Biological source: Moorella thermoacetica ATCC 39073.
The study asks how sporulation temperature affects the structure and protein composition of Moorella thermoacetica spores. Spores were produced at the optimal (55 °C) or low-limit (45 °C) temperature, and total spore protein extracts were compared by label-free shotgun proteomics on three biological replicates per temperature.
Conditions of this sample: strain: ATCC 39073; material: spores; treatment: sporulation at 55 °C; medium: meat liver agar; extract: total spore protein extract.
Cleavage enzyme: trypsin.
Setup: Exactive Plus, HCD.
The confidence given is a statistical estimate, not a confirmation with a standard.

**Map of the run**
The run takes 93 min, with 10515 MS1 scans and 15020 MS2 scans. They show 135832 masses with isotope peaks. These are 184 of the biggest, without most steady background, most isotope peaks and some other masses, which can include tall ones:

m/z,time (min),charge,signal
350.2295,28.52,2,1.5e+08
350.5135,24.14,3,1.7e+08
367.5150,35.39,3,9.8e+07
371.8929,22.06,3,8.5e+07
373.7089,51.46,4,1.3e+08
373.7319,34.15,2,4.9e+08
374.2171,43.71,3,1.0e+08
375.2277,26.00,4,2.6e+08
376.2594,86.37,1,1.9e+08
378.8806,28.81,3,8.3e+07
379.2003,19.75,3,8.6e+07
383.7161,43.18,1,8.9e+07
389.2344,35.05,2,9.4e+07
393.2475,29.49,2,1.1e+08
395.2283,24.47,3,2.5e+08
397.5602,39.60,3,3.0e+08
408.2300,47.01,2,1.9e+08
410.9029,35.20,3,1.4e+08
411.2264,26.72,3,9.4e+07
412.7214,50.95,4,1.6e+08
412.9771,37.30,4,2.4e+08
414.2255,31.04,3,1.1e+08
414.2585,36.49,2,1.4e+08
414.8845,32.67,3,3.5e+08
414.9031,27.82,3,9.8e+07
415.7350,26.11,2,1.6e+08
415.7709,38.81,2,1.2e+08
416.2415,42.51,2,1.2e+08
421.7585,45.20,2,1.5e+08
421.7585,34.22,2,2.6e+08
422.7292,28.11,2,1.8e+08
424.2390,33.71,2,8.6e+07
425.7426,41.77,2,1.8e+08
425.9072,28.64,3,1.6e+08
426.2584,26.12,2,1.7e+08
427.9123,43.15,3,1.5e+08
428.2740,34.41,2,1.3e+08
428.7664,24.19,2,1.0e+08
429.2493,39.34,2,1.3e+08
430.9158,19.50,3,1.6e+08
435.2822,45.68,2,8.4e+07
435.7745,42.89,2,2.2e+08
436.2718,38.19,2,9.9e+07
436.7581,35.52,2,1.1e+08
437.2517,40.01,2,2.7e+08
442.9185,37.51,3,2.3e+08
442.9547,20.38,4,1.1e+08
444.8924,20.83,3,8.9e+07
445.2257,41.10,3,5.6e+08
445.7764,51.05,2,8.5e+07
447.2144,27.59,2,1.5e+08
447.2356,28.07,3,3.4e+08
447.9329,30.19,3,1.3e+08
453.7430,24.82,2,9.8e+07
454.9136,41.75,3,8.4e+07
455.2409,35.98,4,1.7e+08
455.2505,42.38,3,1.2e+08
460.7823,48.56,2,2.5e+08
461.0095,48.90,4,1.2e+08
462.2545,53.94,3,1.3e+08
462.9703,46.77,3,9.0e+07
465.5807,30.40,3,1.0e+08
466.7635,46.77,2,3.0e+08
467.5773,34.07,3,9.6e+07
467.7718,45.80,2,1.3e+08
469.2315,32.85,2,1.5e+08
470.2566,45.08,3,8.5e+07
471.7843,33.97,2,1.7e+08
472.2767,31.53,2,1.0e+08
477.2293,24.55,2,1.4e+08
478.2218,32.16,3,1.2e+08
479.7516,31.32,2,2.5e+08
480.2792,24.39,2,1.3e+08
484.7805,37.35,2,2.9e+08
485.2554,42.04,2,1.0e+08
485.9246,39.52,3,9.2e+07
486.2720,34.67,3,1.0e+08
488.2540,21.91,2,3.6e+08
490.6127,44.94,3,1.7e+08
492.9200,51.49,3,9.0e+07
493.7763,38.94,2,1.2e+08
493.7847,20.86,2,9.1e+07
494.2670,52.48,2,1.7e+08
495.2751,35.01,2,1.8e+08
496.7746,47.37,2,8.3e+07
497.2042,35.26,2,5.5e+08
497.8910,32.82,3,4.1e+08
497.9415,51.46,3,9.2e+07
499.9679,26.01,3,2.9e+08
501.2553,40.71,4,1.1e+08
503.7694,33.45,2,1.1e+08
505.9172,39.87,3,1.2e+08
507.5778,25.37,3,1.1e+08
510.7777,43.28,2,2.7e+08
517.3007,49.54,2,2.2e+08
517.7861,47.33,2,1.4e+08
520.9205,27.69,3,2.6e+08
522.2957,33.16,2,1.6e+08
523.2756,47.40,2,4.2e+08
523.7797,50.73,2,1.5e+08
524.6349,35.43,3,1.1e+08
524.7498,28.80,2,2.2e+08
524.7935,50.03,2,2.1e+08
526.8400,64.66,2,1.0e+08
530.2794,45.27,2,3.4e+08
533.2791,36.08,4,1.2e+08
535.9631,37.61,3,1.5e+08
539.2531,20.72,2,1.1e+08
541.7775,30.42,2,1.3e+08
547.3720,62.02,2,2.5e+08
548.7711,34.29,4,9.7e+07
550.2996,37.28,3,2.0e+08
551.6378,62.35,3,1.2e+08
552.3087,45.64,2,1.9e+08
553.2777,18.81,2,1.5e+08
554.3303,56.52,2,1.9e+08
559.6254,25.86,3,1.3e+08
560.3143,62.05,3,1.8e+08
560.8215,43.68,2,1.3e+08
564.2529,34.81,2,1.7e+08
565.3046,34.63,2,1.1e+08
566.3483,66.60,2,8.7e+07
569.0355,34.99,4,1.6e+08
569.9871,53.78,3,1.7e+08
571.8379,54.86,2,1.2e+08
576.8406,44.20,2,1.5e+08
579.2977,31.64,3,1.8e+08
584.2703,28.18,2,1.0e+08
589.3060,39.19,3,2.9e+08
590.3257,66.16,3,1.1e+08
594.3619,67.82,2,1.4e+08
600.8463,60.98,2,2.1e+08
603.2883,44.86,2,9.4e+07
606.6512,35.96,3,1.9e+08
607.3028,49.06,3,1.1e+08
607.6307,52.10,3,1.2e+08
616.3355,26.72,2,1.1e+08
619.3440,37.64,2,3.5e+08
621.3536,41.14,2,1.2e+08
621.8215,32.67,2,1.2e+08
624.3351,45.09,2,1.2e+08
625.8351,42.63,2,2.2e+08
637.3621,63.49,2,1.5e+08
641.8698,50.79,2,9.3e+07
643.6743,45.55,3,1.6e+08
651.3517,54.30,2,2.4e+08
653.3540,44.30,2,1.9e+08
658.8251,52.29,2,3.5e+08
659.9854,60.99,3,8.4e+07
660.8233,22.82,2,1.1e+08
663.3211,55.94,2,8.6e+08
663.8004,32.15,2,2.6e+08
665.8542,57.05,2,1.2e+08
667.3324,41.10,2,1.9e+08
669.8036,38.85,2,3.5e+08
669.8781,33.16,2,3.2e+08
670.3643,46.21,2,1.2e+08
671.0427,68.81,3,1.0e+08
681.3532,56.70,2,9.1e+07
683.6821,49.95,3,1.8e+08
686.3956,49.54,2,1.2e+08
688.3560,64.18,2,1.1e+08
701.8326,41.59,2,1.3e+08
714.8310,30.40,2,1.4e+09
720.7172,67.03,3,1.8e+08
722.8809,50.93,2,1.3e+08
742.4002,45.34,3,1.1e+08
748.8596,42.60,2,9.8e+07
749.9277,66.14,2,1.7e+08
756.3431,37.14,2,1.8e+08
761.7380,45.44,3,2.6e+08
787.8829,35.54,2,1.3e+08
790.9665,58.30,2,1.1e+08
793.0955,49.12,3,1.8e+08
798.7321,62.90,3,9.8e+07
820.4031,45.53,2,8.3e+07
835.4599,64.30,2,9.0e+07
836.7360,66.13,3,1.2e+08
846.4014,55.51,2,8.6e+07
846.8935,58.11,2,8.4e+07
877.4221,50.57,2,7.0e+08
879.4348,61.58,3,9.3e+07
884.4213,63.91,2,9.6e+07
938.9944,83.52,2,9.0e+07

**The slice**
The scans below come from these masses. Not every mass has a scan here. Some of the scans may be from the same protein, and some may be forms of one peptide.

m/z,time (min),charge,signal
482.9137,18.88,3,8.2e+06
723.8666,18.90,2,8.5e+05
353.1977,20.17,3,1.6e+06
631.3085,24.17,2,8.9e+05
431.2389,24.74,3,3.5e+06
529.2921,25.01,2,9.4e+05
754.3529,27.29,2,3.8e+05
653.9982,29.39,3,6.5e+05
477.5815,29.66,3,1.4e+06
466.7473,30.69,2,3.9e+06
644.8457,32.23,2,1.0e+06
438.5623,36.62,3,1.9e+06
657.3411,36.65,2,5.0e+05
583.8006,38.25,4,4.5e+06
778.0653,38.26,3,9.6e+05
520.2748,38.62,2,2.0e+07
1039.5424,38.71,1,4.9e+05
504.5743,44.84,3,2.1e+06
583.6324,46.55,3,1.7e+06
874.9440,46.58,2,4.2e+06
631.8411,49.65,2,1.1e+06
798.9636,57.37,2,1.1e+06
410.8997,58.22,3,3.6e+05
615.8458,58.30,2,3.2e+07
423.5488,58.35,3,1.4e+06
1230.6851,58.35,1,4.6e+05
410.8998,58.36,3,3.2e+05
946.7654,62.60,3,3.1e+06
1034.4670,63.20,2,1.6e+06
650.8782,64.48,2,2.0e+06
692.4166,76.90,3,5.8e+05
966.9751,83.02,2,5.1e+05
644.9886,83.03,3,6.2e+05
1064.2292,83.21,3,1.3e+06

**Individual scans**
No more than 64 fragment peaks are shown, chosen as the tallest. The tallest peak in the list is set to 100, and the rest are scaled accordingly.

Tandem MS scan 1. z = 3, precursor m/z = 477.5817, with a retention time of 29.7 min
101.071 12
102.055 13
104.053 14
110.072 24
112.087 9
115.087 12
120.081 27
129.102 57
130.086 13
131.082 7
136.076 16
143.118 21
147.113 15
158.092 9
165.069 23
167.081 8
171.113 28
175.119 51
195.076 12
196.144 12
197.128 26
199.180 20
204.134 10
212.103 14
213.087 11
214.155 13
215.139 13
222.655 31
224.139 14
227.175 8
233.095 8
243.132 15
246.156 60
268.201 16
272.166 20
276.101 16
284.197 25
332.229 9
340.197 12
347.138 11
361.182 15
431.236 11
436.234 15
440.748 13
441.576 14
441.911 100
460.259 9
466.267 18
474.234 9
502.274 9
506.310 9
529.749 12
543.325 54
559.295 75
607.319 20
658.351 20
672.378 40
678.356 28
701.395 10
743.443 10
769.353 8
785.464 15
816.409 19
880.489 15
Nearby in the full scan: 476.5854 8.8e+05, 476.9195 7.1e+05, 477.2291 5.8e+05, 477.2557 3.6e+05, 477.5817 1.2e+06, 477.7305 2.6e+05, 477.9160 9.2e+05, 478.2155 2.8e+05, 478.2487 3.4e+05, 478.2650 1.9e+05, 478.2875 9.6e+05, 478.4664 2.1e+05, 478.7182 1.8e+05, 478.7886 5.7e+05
Labelled peaks: y1-18 (129.102) | y5 (543.325) | y5^2 (272.166) | b4-18 (466.267) | y1 (147.113) | b2-18 (224.139) | Imm-M (104.053) | Imm-E (102.055) | a2 (214.155) | y1-17 (130.086) | y10-18^2 (529.749) | a1 (101.071) | y2 (204.134) | y7 (701.395) | y3 (332.229) | y9^2 (474.234) | b7-18 (769.353)
Best match: QLIEMDGTPNKGK - very strong
Probably mixed in: AVILGAGGAAR (2+), giving b2 (171.113) | y1 (175.119) | y2 (246.156) | b3 (284.197) | y5 (431.236) | y6 (502.274) | y7 (559.295) | y8 (672.378) | y9 (785.464)

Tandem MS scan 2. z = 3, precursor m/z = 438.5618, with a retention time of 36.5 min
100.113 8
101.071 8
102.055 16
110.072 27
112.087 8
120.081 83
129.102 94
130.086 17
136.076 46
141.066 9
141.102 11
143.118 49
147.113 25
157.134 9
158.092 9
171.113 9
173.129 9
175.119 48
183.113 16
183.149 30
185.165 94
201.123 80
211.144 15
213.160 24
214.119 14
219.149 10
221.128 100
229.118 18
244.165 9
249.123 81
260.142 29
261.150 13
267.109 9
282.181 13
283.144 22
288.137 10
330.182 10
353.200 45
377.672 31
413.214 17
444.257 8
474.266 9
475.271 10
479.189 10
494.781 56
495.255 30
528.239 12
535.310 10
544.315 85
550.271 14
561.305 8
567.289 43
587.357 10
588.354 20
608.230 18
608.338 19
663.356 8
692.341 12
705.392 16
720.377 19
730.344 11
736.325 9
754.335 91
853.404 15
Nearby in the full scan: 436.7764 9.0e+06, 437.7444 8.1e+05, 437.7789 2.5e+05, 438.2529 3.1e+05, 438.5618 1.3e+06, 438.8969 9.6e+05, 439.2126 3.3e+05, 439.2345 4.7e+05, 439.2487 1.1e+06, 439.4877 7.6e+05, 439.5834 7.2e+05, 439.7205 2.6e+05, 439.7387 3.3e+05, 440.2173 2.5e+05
Labelled peaks: a2 (185.165) | y1-18 (129.102) | y6 (754.335) | Imm-F (120.081) | y6^2 (377.672) | Imm-H (110.072) | y1 (147.113) | b2 (213.160) | int. PEDHE (608.230) | y3 (413.214) | y1-17 (130.086) | Imm-E (102.055) | y7 (853.404) | y4 (528.239) | int. PEDH (479.189) | y6-18 (736.325)
Best match: LVTFVPEDHEK - very strong

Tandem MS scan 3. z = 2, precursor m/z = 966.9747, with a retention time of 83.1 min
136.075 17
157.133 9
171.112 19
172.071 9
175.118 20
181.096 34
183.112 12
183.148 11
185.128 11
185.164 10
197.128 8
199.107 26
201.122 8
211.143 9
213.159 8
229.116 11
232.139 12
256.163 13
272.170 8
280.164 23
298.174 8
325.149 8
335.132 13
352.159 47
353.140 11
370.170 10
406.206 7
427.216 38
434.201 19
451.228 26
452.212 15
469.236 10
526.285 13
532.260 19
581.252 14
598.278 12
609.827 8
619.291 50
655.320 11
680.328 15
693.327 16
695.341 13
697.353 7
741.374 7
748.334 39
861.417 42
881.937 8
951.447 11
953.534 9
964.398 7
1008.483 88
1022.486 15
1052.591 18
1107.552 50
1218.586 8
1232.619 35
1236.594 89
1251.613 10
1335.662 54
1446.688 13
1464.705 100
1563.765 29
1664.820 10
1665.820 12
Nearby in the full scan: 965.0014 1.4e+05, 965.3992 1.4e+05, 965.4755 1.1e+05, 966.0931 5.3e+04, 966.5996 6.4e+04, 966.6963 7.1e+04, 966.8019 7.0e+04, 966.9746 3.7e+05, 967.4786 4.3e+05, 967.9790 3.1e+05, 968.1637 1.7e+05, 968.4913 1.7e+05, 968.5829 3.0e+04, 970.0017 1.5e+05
Labelled peaks: y13 (1464.705) | y11 (1236.594) | y9 (1008.483) | y12 (1335.662) | y6 (619.291) | y10 (1107.552) | b4-18 (352.159) | y8 (861.417) | y7 (748.334) | int. PTVE (427.216) | int. PT-18 (181.096) | y14 (1563.765) | b5-18 (451.228) | int. PT (199.107) | int. PTV-18 (280.164) | y1 (175.118) | y5 (532.260) | int. PT-28 (171.112) | b5-17 (452.212) | b7-17 (680.328) | b6-17 (581.252) | y13-18 (1446.688) | int. PTVEV (526.285) | int. TV-18 (183.112) | b6 (598.278) | y15 iso1 (1665.820) | y2 (232.139) | b4-17 (353.140) | int. VE (229.116) | b4 (370.170) | b5 (469.236) | y15 (1664.820) | b2 (172.071) | int. TV (201.122) | int. PTV (298.174) | y11-18 (1218.586) | b7 (697.353)
Best match: GNPTVEVEVFLESGGWGR - very strong

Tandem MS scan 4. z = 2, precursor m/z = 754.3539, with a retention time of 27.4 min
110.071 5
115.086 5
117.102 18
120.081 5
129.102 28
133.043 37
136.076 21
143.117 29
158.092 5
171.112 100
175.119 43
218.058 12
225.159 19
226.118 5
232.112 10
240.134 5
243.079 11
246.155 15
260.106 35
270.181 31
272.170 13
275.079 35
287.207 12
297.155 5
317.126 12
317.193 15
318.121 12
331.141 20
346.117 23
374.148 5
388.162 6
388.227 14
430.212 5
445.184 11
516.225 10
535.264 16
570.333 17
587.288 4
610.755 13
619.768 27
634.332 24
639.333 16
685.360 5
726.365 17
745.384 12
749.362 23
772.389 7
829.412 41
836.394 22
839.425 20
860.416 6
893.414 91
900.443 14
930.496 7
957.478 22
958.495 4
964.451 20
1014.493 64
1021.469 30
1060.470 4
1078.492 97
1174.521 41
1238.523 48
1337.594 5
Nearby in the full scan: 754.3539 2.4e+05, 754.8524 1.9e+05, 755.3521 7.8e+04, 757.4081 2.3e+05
Labelled peaks: b2 (171.112) | y12 (1078.492) | y9 (893.414) | y12-64 (1014.493) | y13 (1238.523) | y1 (175.119) | y9-64 (829.412) | y13-64 (1174.521) | Imm-C(cam) (133.043) | int. VC(cam) (260.106) | int. C(cam)GG (275.079) | b3 (270.181) | y11 (1021.469) | a2 (143.117) | y13^2 (619.768) | y6 (634.332) | int. C(cam)GGA (346.117) | y7 (749.362) | y8 (836.394) | y11-64 (957.478) | y10 (964.451) | int. AVC(cam) (331.141) | y6-64 (570.333) | y5 (535.264) | y3 (317.193) | y2 (246.155) | y4 (388.227) | y13-18^2 (610.755) | int. C(cam)G (218.058) | int. VC(cam)G (317.126) | int. VC(cam)-28 (232.112) | y8-64 (772.389) | int. AVC(cam)G (388.162) | y7-64 (685.360) | y14 (1337.594) | y1-17 (158.092) | int. VC(cam)GG (374.148) | b4 (430.212)
Best match: VAVC(cam)GGAGSDVM(ox)AAAR - very strong

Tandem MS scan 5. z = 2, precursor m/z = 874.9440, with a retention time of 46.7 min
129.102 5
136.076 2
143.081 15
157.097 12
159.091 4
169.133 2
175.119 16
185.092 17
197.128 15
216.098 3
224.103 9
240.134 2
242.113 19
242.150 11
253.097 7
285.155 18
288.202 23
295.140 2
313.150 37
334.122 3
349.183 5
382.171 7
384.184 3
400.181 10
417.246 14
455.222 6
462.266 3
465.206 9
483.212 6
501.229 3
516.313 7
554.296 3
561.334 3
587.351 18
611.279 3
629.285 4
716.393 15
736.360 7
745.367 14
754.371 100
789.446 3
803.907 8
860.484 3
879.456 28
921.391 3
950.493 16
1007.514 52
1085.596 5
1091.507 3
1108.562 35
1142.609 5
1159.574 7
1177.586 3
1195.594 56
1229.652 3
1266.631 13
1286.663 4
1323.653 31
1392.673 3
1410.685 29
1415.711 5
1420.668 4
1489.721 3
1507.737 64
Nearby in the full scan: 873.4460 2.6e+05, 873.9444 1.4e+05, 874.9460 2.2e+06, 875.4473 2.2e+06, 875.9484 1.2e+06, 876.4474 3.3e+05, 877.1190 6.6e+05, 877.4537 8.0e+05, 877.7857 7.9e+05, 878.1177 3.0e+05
Labelled peaks: y15^2 (754.371) | y15 (1507.737) | y11 (1195.594) | y9 (1007.514) | int. PSGA (313.150) | y10 (1108.562) | y13 (1323.653) | y14 (1410.685) | y7 (879.456) | y2 (288.202) | int. PSG (242.113) | y5 (587.351) | int. PS (185.092) | y1 (175.119) | y8 (950.493) | int. VP (197.128) | y6 (716.393) | b2 (143.081) | y15-18^2 (745.367) | y3 (417.246) | y12 (1266.631) | int. PS-28 (157.097) | b3 (242.150) | int. PSGAS (400.181) | int. PSG-18 (224.103) | y16^2 (803.907) | y4 (516.313) | b7 (554.296) | int. SGA (216.098) | y15-18 (1489.721) | y11-18 (1177.586) | int. PSGAST (501.229) | y14-18 (1392.673) | Imm-Y (136.076) | int. VP-28 (169.133)
Best match: AAVPSGASTGAYEAVELR - very strong

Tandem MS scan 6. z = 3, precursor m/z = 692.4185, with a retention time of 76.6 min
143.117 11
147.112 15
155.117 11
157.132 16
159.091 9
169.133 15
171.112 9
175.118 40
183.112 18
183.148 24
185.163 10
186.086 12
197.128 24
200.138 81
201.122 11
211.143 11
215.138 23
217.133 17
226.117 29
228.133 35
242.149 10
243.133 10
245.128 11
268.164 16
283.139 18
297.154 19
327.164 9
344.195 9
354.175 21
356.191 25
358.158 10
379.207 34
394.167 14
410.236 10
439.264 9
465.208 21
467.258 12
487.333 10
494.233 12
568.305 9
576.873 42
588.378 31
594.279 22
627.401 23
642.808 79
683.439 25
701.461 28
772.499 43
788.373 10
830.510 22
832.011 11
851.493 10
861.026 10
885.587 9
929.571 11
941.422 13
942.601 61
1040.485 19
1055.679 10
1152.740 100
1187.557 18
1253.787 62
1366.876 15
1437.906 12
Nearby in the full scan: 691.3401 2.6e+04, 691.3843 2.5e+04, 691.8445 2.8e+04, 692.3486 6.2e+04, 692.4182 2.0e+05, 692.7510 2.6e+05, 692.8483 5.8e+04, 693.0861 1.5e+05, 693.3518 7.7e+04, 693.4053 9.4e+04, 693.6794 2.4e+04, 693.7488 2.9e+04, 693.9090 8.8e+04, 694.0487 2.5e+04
Labelled peaks: y11 (1152.740) | a2 (200.138) | y12 (1253.787) | y9 (942.601) | y7 (772.499) | y11^2 (576.873) | y1 (175.118) | b2 (228.133) | y5 (588.378) | int. PQ (226.117) | y6 (701.461) | b3 (356.191) | int. IT-18 (197.128) | int. PI-28 (183.148) | y12^2 (627.401) | int. IT (215.138) | int. GPQA (354.175) | int. PQA (297.154) | int. QGP (283.139) | int. PIG (268.164) | y13 (1366.876) | y14 (1437.906) | int. QG (186.086) | y16^2 (832.011) | int. PI (211.143) | int. IG-28 (143.117) | int. PQAI (410.236) | y10 (1055.679) | y4 (487.333) | int. LQ (242.149) | int. IG (171.112) | y8 (885.587)
Best match: NLQGPQAITPIGIAITALKR - very strong

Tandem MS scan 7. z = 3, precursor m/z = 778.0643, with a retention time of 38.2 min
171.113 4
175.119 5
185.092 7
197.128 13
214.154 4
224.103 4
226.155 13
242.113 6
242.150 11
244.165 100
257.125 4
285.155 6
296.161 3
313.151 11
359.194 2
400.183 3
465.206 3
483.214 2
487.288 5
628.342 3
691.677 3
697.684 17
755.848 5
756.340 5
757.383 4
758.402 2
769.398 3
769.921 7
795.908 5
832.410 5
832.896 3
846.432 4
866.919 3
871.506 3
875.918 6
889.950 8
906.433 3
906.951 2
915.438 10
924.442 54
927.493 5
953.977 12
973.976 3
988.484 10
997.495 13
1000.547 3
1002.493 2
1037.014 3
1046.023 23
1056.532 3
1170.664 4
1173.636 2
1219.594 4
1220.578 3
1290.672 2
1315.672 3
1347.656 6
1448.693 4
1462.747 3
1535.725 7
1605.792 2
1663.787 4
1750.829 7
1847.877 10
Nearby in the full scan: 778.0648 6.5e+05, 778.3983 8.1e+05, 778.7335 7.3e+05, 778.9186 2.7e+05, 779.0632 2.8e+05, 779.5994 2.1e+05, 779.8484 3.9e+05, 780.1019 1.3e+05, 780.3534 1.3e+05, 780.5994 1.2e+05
Against scan 5, this peptide measures about 583.30 Da heavier. Recurring here: scan 5's b3. Shifted by that mass, divided by the ion's charge: scan 5's y2 to 871.506 (y7 here), y3 to 1000.547 (y8 here), y7 to 1462.747 (y12 here), y15^2 to 1046.023 (y20^2 here).
Labelled peaks: y2 (244.165) | y20^2 (1046.023) | y20^3 (697.684) | y19^2 (997.495) | int. VP (197.128) | y2-18 (226.155) | y18^2 (953.977) | int. PSGA (313.151) | b3 (242.150) | y19-18^2 (988.484) | y16^2 (889.950) | int. PS (185.092) | int. PSG (242.113) | y4 (487.288) | y14^2 (795.908) | y15^2 (846.432) | int. AV (171.113) | int. PSG-18 (224.103) | a3 (214.154) | int. PSGAS (400.183) | y20-18^2 (1037.014) | y12 (1462.747) | y8 (1000.547) | y7 (871.506) | y3 (359.194)
Best match: AAVPSGASTGAYEAVELRDKDPK - very strong

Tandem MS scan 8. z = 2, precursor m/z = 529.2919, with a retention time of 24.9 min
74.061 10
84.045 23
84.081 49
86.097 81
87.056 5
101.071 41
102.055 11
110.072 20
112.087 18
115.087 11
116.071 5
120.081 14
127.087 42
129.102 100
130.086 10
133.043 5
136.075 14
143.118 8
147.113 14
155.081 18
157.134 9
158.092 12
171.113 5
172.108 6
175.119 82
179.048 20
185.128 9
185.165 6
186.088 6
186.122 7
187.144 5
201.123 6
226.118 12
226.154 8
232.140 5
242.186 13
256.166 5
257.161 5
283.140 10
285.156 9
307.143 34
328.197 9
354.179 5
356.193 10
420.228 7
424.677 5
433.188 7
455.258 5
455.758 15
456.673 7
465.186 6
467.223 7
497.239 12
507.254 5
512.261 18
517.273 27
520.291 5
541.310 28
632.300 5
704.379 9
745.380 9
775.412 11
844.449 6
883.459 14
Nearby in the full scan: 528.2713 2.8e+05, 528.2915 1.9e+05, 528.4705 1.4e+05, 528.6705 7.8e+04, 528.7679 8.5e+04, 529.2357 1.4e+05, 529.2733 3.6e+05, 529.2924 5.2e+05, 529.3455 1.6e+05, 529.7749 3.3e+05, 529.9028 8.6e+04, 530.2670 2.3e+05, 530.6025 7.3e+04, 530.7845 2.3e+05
Labelled peaks: -
Best match: none found
A peptide near this m/z would explain some peaks: GPQAANVIKC(cam) (2+), giving b2 (155.081) | y1 (179.048) | b3 (283.140) | y2 (307.143) | b4 (354.179) | y3 (420.228) | y6 (704.379) | y7 (775.412)

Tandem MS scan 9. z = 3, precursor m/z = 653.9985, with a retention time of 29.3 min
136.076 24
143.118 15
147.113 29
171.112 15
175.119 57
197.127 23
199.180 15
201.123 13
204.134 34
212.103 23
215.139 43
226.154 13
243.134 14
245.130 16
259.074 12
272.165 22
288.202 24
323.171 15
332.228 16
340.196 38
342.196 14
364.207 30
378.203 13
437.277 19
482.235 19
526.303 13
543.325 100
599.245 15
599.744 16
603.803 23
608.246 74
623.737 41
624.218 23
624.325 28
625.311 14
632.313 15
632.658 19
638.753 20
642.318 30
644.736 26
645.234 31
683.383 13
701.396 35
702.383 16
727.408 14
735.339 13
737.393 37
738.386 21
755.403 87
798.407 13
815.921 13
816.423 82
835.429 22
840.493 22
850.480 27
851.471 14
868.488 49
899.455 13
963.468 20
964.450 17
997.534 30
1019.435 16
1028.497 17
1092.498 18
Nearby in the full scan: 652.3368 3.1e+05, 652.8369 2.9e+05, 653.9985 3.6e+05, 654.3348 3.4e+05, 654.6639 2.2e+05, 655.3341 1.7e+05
Relative to scan 1, this peptide measures about 529.25 Da heavier. Shared peaks include that scan's y1, y2, y3, y5, y5^2 and y7.
Labelled peaks: y5 (543.325) | b6 (755.403) | y8 (816.423) | b7 (868.488) | a2 (215.139) | int. PNK (340.196) | b6-18 (737.393) | y7 (701.396) | y2 (204.134) | b5 (642.318) | b8 (997.534) | y1 (147.113) | b7-18 (850.480) | int. PN (212.103) | a7 (840.493) | y5^2 (272.165) | b6-17 (738.386) | y9 (963.468) | y9^2 (482.235) | y10 (1092.498) | y10-64 (1028.497) | y3 (332.228) | b2 (243.134) | y7-18^2 (342.196) | a6 (727.408) | b7-17 (851.471) | y7-18 (683.383) | y5-17 (526.303) | y9-64 (899.455) | b6^2 (378.203) | y8-18 (798.407)
Best match: EIDRQLIEM(ox)DGTPNKGK - very strong

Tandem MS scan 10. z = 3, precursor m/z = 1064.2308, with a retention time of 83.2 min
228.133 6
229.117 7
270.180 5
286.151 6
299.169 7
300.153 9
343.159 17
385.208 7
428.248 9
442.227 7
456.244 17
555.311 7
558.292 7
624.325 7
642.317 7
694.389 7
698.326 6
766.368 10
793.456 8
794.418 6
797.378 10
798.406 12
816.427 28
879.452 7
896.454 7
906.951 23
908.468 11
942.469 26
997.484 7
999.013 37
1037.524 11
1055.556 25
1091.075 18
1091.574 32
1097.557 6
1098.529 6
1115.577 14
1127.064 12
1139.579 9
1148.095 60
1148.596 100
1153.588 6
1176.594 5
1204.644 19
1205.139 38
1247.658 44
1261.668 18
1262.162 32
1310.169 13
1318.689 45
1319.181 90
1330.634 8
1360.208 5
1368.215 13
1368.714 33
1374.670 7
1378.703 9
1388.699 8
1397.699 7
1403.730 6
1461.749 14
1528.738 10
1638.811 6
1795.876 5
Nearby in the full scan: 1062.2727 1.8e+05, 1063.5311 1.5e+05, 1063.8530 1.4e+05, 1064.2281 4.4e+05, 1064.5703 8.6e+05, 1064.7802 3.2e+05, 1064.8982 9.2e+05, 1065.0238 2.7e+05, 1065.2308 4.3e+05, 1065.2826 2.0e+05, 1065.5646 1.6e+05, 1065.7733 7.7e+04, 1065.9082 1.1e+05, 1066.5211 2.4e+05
Labelled peaks: y21^2 iso1 (1148.596) | y24^2 iso1 (1319.181) | y21^2 (1148.095) | y24^2 (1318.689) | y22^2 iso1 (1205.139) | y18^2 (999.013) | y25^2 iso1 (1368.714) | y23^2 iso1 (1262.162) | y20^2 iso1 (1091.574) | y6 (816.427) | y17^2 (942.469) | y19^2 (1055.556) | y16^2 (906.951) | y22^2 (1204.644) | y20^2 (1091.075) | y23^2 (1261.668) | b5 (456.244) | y9 (1115.577) | y25^2 (1368.215) | y24-17^2 (1310.169) | b8-17 (766.368) | int. LDA (300.153) | a5 (428.248) | y21-17^2 (1139.579) | b6 (555.311) | b4 (385.208) | int. INA (299.169) | b9-17 (879.452) | int. LD (229.117) | y9^2 (558.292) | y12 (1374.670) | y26^2 (1403.730) | int. NI (228.133) | y9-18 (1097.557) | int. RE (286.151) | y16-17 (1795.876) | b3 (270.180)
Best match: GVLDAVNNINAIIAPELVGSDALDQREIDR - very strong

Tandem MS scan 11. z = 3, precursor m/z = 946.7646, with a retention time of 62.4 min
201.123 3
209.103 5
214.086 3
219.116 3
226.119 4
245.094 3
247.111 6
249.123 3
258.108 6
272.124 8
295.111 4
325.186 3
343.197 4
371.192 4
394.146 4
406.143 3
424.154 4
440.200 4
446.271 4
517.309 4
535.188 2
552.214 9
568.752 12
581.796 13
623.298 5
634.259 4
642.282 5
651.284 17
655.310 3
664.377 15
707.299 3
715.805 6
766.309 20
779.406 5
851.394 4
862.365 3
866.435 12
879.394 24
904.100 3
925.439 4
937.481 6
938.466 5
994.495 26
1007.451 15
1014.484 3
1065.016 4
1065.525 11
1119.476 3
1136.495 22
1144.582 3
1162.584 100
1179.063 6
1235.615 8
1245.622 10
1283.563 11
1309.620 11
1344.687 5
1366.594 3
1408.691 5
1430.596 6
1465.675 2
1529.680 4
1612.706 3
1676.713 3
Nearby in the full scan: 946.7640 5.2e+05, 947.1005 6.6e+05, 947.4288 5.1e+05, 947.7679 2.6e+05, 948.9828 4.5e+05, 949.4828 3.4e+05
Labelled peaks: y12 (1162.584) | y10 (994.495) | b8 (879.394) | b10 (1136.495) | b7 (766.309) | b6 (651.284) | y6 (664.377) | b9 (1007.451) | y12^2 (581.796) | b10^2 (568.752) | y8 (866.435) | y11 (1065.525) | y13 (1309.620) | b11 (1283.563) | y13-64 (1245.622) | b5 (552.214) | b12 (1430.596) | b12^2 (715.805) | int. QE (258.108) | int. M(ox)V (247.111) | y9 (937.481) | b2 (209.103) | b11^2 (642.282) | y7 (779.406) | y14 (1408.691) | y14-64 (1344.687) | int. ASAL (343.197) | int. EFM(ox) (424.154) | int. FM(ox) (295.111) | int. IQE (371.192) | y4 (446.271) | b6-17 (634.259) | int. PAG (226.119) | y5 (517.309) | b13 (1529.680) | int. M(ox)VM(ox) (394.146) | b8^2 (440.200) | a8 (851.394) | int. EFM(ox)-18 (406.143) | y12-18 (1144.582) | b8-17 (862.365) | int. M(ox)V-28 (219.116) | b12-17^2 (707.299) | b14 (1676.713) | y13^2 (655.310) | b12-64 (1366.594) | int. M(ox)P (245.094) | b14-64 (1612.706) | b10-17 (1119.476) | b5-17 (535.188) | b13-64 (1465.675)
Best match: HADNNVDIQEFM(ox)VM(ox)PAGASDFASALR - very strong

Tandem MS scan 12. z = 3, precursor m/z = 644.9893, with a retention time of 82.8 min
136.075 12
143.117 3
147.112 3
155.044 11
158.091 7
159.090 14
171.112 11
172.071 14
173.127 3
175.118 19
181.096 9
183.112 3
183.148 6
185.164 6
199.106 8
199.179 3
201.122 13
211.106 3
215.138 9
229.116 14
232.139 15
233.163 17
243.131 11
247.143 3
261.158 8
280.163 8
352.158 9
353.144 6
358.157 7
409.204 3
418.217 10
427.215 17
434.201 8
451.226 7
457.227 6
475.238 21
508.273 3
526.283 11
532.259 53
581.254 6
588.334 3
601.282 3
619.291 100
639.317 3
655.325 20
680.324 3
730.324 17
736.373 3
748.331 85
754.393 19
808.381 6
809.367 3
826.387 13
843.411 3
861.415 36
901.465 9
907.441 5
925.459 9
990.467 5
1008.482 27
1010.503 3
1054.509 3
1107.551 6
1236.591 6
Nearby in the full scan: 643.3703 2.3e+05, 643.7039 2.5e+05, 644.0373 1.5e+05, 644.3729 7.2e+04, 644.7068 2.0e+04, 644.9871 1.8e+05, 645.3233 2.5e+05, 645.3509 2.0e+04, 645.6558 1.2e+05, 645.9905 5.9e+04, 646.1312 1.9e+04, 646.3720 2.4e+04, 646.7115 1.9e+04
The same neutral mass as scan 3, at another charge and at about the same time. Recurring here: scan 3's y2, y5, y6, y7, y8, y9, y10 and y11.
Labelled peaks: y6 (619.291) | y7 (748.331) | y5 (532.259) | y8 (861.415) | y9 (1008.482) | y4 (475.238) | int. PTVEVE (655.325) | y1 (175.118) | int. FL-28 (233.163) | int. PTVE (427.215) | y7-18 (730.324) | y2 (232.139) | int. VE (229.116) | Imm-W (159.090) | b2 (172.071) | b8 (826.387) | int. TV (201.122) | int. LE (243.131) | int. PT-28 (171.112) | int. PTVEV (526.283) | b2-17 (155.044) | y3 (418.217) | int. PT-18 (181.096) | b9 (925.459) | int. LE-28 (215.138) | b4-18 (352.158) | int. FL (261.158) | int. PT (199.106) | y1-17 (158.091) | int. EVE (358.157) | b5-18 (451.226) | b6-17 (581.254) | b8-18 (808.381) | y11 (1236.591) | y10 (1107.551) | b4-17 (353.144) | y4-18 (457.227) | y9-18 (990.467) | b9-18 (907.441) | b8-17 (809.367) | int. VE-18 (211.106) | y6-18 (601.282) | y8-18 (843.411) | int. TV-18 (183.112) | b7-17 (680.324) | int. VF (247.143) | b10-18 (1054.509) | int. TV-28 (173.127)
Best match: GNPTVEVEVFLESGGWGR - very strong

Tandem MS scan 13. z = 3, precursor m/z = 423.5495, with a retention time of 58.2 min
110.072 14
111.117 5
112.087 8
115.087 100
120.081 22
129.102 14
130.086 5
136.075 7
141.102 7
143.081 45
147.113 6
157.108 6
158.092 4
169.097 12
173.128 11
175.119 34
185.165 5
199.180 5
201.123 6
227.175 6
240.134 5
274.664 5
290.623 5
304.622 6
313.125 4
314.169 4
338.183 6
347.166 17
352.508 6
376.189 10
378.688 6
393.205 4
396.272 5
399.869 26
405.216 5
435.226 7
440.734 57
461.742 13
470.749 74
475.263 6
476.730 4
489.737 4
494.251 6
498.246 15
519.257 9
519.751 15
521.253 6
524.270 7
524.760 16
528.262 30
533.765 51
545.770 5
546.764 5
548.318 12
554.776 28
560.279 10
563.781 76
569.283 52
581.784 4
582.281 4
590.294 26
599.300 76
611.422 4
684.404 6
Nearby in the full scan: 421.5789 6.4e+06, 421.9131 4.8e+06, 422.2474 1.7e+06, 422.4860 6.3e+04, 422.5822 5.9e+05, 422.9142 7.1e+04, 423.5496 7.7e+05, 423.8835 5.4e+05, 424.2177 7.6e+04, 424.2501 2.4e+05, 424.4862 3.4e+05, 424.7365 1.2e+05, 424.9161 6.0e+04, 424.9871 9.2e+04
Labelled peaks: -
Best match: no reliable match

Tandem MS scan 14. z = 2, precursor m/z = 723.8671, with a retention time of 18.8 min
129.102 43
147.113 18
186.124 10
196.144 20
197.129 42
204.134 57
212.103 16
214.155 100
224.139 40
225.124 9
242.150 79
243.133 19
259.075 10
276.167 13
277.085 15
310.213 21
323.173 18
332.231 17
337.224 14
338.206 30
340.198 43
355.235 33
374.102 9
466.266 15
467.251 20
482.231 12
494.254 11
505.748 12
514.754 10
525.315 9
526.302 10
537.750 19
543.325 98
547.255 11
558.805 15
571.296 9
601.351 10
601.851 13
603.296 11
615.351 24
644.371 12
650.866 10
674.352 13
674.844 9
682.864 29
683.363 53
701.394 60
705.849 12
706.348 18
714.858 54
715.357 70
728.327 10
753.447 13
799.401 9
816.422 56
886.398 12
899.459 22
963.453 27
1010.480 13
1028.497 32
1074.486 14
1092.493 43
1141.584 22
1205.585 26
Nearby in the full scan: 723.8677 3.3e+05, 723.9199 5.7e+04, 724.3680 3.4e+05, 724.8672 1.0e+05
Compared with scan 1, this peptide measures about 16.00 Da heavier. Recurring here: that scan's y1, y2, y3, y5 and y7. Moved by the same mass, divided by the ion's charge: that scan's y9^2 to 482.231.
Labelled peaks: a2 (214.155) | y5 (543.325) | b2 (242.150) | p-17^2 (715.357) | y7 (701.394) | y2 (204.134) | y8 (816.422) | p-18^2 (714.858) | y10 (1092.493) | y1-18 (129.102) | int. PNK (340.198) | b2-18 (224.139) | b3 (355.235) | y10-64 (1028.497) | b3-17 (338.206) | y9 (963.453) | y11 (1205.585) | y9-64 (899.459) | y11-64 (1141.584) | b4-17 (467.251) | int. IE (243.133) | y10-18^2 (537.750) | y1 (147.113) | y3 (332.231) | int. PN (212.103) | int. EM(ox) (277.085) | b4-18 (466.266) | b3-18 (337.224) | y10-18 (1074.486) | y9^2 (482.231) | y6 (644.371) | b8-18 (886.398) | y11^2 (603.296) | int. EM(ox)-18 (259.075) | y5-17 (526.302) | y2-18 (186.124) | b6-18 (728.327) | y8-17 (799.401) | y11-64^2 (571.296) | b2-17 (225.124)
Best match: QLIEM(ox)DGTPNKGK - very strong

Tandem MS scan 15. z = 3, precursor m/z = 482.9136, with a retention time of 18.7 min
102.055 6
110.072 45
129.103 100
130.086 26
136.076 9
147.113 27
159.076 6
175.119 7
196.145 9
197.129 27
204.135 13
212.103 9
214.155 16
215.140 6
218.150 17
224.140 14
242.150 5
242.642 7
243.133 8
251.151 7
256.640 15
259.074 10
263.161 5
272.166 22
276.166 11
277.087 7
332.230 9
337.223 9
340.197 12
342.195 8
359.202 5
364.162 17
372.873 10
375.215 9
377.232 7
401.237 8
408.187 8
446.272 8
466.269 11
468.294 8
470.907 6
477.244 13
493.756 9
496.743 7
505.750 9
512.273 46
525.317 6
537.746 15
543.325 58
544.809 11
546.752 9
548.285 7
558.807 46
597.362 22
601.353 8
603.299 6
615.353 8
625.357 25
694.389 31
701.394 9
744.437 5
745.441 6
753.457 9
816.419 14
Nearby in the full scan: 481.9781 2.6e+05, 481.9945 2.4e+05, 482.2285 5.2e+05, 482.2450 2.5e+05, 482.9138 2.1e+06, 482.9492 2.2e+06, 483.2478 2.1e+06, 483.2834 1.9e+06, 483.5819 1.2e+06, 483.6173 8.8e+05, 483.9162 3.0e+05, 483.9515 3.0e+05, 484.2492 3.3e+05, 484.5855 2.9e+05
The same neutral mass as scan 14, in a different charge state and at about the same time. The peaks in common include that scan's b2, y1, y2, y3, y5, y7, y8 and y11^2.
Labelled peaks: y1-18 (129.103) | y5 (543.325) | y1 (147.113) | y1-17 (130.086) | y5^2 (272.166) | a2 (214.155) | y10-18^2 (537.746) | y8 (816.419) | b2-18 (224.140) | p-17^3 (477.244) | y2 (204.135) | int. PNK (340.197) | b4-18 (466.269) | y10^2 (546.752) | y7 (701.394) | y3 (332.230) | b3-18 (337.223) | y7-18^2 (342.195) | y4 (446.272) | y11^2 (603.299) | Imm-E (102.055) | b2 (242.150)
Best match: QLIEM(ox)DGTPNKGK - very strong
Probably mixed in: RFAHLKPEHIAK (3+), giving y2 (218.150) | b3 (375.215) | y4 (468.294) | b4 (512.273) | b5 (625.357) | y6 (694.389) | b6 (753.457)

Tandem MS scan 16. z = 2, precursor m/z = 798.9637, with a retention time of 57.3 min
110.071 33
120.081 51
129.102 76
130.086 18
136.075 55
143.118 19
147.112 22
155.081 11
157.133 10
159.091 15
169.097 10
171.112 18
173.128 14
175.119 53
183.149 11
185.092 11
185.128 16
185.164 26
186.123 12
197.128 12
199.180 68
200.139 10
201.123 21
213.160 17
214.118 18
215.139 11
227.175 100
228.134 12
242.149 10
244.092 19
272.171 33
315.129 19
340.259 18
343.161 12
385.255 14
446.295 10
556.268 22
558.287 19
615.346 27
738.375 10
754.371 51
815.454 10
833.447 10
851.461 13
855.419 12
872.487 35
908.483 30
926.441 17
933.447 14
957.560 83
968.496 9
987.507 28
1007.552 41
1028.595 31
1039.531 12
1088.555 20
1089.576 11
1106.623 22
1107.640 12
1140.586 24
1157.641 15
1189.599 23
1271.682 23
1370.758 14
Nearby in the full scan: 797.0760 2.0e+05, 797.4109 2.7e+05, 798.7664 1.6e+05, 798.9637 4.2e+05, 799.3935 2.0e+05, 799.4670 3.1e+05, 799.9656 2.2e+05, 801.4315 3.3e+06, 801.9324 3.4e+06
Labelled peaks: b2 (227.175) | y9 (957.560) | y1-18 (129.102) | a2 (199.180) | y10 (1028.595) | y12 (1271.682) | y1 (147.112) | int. NEA (315.129) | y1-17 (130.086) | y11 (1157.641) | y13 (1370.758) | int. VNE (343.161) | y4 (446.295)
Best match: ILVNEAPATLETVVK - very strong

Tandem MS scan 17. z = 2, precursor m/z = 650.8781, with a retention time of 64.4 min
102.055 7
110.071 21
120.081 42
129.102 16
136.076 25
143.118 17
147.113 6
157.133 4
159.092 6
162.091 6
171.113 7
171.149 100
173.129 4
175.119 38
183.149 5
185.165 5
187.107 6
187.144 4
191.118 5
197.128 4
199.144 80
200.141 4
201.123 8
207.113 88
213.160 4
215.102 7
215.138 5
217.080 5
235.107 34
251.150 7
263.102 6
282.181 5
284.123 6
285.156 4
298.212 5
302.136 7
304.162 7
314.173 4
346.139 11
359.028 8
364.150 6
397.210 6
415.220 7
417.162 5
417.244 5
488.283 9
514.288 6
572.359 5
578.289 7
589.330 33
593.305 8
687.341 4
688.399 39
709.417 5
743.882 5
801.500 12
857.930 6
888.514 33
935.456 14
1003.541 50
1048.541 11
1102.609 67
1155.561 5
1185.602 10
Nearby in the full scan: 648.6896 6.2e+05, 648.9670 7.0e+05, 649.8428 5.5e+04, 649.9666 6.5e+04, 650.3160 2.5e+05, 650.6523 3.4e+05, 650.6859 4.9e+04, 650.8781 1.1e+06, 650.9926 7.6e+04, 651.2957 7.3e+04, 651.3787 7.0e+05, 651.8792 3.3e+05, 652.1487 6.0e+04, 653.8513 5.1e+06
Labelled peaks: a2 (171.149) | b2 (199.144) | y10 (1102.609) | y9 (1003.541) | y6 (688.399) | y1 (175.119) | y8 (888.514) | y5 (589.330) | y4 (488.283) | int. SL (201.123) | int. VD (215.102) | int. VDSL (415.220) | int. VDS (302.136) | Imm-E (102.055) | y2 (304.162) | int. VD-28 (187.107) | int. VDS-18 (284.123) | y3 (417.244) | int. LV-28 (185.165) | b3 (298.212) | int. SL-28 (173.129) | int. VVD (314.173) | int. LV (213.160)
Best match: VVVDSLVTALER - very strong

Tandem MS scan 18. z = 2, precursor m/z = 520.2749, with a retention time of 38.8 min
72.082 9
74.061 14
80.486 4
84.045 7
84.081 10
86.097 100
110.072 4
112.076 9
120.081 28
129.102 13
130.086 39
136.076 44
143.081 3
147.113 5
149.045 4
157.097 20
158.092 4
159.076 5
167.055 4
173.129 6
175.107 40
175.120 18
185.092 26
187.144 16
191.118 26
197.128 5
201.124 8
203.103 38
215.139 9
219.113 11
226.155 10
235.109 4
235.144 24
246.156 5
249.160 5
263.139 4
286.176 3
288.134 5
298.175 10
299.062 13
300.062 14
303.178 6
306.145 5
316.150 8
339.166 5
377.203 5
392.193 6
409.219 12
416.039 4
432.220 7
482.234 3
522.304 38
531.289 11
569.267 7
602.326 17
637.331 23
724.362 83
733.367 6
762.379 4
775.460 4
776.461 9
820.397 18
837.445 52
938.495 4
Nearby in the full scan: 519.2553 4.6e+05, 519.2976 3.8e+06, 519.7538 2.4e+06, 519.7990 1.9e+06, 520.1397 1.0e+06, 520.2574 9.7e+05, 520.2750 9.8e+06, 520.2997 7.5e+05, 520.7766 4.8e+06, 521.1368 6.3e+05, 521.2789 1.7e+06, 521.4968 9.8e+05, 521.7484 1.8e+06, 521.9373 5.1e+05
Labelled peaks: Imm-L/I (86.097) | y6 (724.362) | y7 (837.445) | Imm-Y (136.076) | a2 (175.107) | b2 (203.103) | y4 (522.304) | b2-18 (185.092) | y5 (637.331) | y1 (175.120) | int. TI-28 (187.144) | a1 (74.061) | y3 (409.219) | b3-18 (298.175) | int. TI (215.139) | int. ISD (316.150) | int. IS (201.124) | int. IS-28 (173.129) | y3-17 (392.193) | int. TI-18 (197.128) | y2 (246.156) | int. YA (235.109) | y8 (938.495) | y1-17 (158.092)
Best match: TTISDIYAR - very strong

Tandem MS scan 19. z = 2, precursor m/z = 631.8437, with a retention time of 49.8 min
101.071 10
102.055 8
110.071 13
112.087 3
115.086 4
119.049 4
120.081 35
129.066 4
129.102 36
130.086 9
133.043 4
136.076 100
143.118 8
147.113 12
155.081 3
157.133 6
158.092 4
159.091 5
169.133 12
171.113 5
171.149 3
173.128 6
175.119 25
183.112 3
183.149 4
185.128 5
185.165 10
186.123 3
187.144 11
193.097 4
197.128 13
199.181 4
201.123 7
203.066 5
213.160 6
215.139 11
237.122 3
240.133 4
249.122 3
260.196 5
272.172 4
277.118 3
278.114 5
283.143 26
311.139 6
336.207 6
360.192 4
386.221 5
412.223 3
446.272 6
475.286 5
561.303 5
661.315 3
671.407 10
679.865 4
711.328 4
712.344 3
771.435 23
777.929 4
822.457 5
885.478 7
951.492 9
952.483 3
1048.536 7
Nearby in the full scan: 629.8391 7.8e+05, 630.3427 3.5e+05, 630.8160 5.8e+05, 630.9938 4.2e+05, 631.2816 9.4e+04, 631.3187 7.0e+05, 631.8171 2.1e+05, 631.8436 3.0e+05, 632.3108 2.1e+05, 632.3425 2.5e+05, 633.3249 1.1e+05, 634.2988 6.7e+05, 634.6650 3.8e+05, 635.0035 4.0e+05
Labelled peaks: Imm-Y (136.076) | y1 (175.119) | y7 (771.435) | b2-18 (197.128) | b2 (215.139) | a2 (187.144) | y9 (1048.536) | y8 (885.478) | y4 (446.272) | y7^2 (386.221) | y5 (561.303) | b3-18 (360.192) | y1-17 (158.092) | Imm-R-17 (112.087)
Best match: ITYNPLDTVAR - very strong

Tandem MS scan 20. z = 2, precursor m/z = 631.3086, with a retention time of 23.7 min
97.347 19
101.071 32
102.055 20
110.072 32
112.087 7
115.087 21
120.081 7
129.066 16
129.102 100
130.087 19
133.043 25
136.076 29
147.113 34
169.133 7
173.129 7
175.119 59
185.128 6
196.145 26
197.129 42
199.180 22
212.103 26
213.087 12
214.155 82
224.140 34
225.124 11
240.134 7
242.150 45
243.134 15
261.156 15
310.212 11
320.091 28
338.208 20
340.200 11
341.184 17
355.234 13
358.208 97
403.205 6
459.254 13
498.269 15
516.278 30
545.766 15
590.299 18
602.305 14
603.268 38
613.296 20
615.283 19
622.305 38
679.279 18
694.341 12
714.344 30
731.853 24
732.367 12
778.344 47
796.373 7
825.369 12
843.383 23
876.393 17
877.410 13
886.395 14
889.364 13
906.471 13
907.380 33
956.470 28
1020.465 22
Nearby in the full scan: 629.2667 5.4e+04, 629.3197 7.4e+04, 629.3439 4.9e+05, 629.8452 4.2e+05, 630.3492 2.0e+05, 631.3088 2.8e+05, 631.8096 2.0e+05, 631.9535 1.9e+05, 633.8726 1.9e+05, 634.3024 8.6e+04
Against scan 15, this peptide measures about 185.12 Da lighter. Recurring here: scan 15's b2 and y1. Shifted by that mass: that scan's y4 to 261.156 (y2 here), y5 to 358.208 (y3 here), y7 to 516.278 (y5 here).
Labelled peaks: y1-18 (129.102) | y3 (358.208) | a2 (214.155) | y7 (778.344) | b2 (242.150) | p-18^2 (622.305) | b2-18 (224.140) | y1 (147.113) | y8 (907.380) | a1 (101.071) | y7-64 (714.344) | y5 (516.278) | y9-64 (956.470) | int. M(ox)DG (320.091) | int. PN (212.103) | y8-64 (843.383) | y9 (1020.465) | b3-17 (338.208) | Imm-E (102.055) | b5-18 (613.296) | y1-17 (130.087) | y3-17 (341.184) | y5-18 (498.269) | int. IE (243.134) | y2 (261.156) | b8-18 (886.395) | b3 (355.234) | y8-18 (889.364) | y4 (459.254) | b2-17 (225.124) | y3-18 (340.200)
Best match: QLIEM(ox)DGTPNK - very strong

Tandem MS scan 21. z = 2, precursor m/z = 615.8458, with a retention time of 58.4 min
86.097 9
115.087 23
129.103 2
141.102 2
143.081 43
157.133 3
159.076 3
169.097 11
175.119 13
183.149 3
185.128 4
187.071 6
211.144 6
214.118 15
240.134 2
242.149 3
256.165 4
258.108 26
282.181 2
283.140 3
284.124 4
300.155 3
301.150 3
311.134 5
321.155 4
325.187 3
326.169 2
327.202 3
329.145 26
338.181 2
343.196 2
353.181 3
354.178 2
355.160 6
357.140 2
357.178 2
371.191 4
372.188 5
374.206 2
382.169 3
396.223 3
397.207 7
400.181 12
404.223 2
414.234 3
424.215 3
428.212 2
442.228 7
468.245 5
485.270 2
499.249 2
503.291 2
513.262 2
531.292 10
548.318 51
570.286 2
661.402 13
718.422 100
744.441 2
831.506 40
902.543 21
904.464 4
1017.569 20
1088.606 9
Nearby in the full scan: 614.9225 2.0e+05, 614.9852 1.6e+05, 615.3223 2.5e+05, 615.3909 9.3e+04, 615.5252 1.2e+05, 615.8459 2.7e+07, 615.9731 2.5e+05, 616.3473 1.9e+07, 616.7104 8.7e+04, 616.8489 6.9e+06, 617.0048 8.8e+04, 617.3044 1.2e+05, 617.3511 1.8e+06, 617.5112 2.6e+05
Labelled peaks: y6 (718.422) | y4 (548.318) | b2 (143.081) | y7 (831.506) | int. AAD (258.108) | b4 (329.145) | a2 (115.087) | y8 (902.543) | y9 (1017.569) | b3 (214.118) | y5 (661.402) | y1 (175.119) | b5 (400.181) | y4-17 (531.292) | Imm-L/I (86.097) | y10 (1088.606) | int. LP (211.144) | int. AD (187.071) | a5 (372.188) | b4-18 (311.134) | int. AL (185.128) | int. ADAL (371.191) | y2-17 (321.155) | int. ALG (242.149) | int. LP-28 (183.149) | int. DAL (300.155) | b5-18 (382.169) | a4 (301.150) | int. AD-28 (159.076) | int. AL-28 (157.133) | y2 (338.181) | a6 (485.270) | b7 (570.286) | b6 (513.262) | int. PLY (374.206) | int. DALG (357.178)
Best match: AAADALGLPLYR - very strong

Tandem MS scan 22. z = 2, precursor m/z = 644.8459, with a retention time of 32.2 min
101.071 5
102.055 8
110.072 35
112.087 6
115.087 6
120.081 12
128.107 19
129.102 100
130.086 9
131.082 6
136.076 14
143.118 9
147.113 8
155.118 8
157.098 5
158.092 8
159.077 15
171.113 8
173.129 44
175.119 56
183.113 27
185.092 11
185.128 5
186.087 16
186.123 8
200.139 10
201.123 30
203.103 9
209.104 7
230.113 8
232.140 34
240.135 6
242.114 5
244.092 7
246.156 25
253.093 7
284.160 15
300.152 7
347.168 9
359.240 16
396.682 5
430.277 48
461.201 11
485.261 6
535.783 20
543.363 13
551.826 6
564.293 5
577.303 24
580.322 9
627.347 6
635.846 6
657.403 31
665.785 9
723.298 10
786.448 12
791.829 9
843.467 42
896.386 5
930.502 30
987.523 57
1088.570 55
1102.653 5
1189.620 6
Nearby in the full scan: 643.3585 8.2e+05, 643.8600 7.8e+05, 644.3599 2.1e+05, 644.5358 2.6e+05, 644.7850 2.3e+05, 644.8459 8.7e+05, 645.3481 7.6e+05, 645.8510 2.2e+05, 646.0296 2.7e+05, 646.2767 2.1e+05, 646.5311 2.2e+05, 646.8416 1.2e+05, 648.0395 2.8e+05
Labelled peaks: y10 (987.523) | y1 (175.119) | y11 (1088.570) | y4 (430.277) | a2 (173.129) | y8 (843.467) | y6 (657.403) | y9 (930.502) | b2 (201.123) | b2-18 (183.113) | y2 (246.156) | y11-18^2 (535.783) | y3 (359.240) | int. TG (159.077) | b3-18 (284.160) | y5 (543.363) | y7 (786.448) | int. TT-18 (185.092) | int. TT (203.103) | Imm-E (102.055) | y1-17 (158.092) | int. EN (244.092) | Imm-R-17 (112.087) | y12 (1189.620) | p-18^2 (635.846) | y10-18^2 (485.261) | int. TG-28 (131.082) | int. IA (185.128)
Best match: VTTGSGENIALAR - very strong

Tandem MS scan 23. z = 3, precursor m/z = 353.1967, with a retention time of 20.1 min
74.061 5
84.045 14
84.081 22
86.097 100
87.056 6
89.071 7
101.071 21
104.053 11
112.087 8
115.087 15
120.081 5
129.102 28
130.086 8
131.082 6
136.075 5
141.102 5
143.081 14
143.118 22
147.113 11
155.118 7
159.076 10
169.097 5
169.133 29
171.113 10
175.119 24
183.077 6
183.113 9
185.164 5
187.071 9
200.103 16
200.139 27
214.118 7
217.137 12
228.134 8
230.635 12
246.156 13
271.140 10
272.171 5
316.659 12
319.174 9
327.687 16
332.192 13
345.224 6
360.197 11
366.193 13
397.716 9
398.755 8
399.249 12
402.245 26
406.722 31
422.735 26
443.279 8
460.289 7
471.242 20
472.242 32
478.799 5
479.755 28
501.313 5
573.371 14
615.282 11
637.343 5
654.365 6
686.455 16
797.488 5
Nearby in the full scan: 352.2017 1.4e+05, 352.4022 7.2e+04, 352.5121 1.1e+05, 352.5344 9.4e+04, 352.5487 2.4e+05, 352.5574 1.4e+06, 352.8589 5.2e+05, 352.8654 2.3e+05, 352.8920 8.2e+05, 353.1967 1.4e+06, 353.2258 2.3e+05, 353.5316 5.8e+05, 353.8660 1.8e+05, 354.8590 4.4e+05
Labelled peaks: Imm-L/I (86.097) | y8^2 (479.755) | y7^2 (422.735) | y1 (175.119) | y8-17^2 (471.242) | Imm-E-18 (84.045) | y6^2 (366.193) | y3^2 (230.635) | y5^2 (316.659) | y5-17 (615.282) | Imm-R-17 (112.087) | b2 (214.118) | Imm-N (87.056)
Best match: VNLVGDRER - strong
Probably mixed in: VAAQILKGQK (3+), giving y1 (147.113) | b2 (171.113) | y3 (332.192) | y4 (460.289) | y5 (573.371) | y6 (686.455)

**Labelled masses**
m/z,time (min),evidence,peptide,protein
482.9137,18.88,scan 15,QLIEM(ox)DGTPNKGK,eno
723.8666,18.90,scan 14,QLIEM(ox)DGTPNKGK,eno
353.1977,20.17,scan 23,VNLVGDRER,GTP cyclohydrolase 1 type 2 homolog (Q2RKT3)
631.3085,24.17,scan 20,QLIEM(ox)DGTPNK,eno
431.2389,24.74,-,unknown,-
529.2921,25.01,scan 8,unknown,-
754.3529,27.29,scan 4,VAVC(cam)GGAGSDVM(ox)AAAR,GTP cyclohydrolase 1 type 2 homolog (Q2RKT3)
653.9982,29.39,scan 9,EIDRQLIEM(ox)DGTPNKGK,eno
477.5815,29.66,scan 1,QLIEMDGTPNKGK,eno
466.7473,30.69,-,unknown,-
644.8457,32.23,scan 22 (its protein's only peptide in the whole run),VTTGSGENIALAR,Phenylacetic acid degradation protein PaaD (Q2RLF3) (rests on one peptide)
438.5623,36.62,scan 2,LVTFVPEDHEK,GTP cyclohydrolase 1 type 2 homolog (Q2RKT3)
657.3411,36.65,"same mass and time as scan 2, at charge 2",LVTFVPEDHEK,GTP cyclohydrolase 1 type 2 homolog (Q2RKT3)
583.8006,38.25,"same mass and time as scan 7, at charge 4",AAVPSGASTGAYEAVELRDKDPK,eno
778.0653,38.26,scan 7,AAVPSGASTGAYEAVELRDKDPK,eno
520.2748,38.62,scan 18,TTISDIYAR,eno
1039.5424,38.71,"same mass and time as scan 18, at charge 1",TTISDIYAR,eno
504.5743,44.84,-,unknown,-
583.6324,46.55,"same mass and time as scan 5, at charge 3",AAVPSGASTGAYEAVELR,eno
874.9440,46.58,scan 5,AAVPSGASTGAYEAVELR,eno
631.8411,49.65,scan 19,ITYNPLDTVAR,Cell division protein FtsA (Q2RJ37)
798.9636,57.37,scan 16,ILVNEAPATLETVVK,Cell division protein FtsA (Q2RJ37)
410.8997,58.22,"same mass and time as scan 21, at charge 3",AAADALGLPLYR,eno
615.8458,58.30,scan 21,AAADALGLPLYR,eno
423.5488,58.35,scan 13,unknown,-
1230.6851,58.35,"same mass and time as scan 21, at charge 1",AAADALGLPLYR,eno
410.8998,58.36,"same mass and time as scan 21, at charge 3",AAADALGLPLYR,eno
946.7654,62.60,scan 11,HADNNVDIQEFM(ox)VM(ox)PAGASDFASALR,eno
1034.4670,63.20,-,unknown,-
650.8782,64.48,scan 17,VVVDSLVTALER,Cell division protein FtsA (Q2RJ37)
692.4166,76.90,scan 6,NLQGPQAITPIGIAITALKR,Cell division protein FtsA (Q2RJ37)
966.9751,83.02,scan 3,GNPTVEVEVFLESGGWGR,eno
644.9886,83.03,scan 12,GNPTVEVEVFLESGGWGR,eno
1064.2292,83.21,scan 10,GVLDAVNNINAIIAPELVGSDALDQREIDR,eno

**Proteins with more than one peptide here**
- Scans 1, 3, 5, 7, 9, 10, 11, 12, 14, 15, 18, 20 and 21: 10 peptides of Enolase (eno, Q2RLT8). These scans cover residues 2-10, 17-57, 63-105, 121-132 and 155-180 of its 428 residues.
- Scans 2, 4 and 23: 3 peptides of GTP cyclohydrolase 1 type 2 homolog (Moth_0626, Q2RKT3). These scans cover residues 138-148, 271-279 and 284-299 of its 370 residues.
- Scans 6, 16, 17 and 19: 4 peptides of Cell division protein FtsA (Moth_1238, Q2RJ37). These scans cover residues 171-182, 362-381, 449-463 and 527-537 of its 647 residues.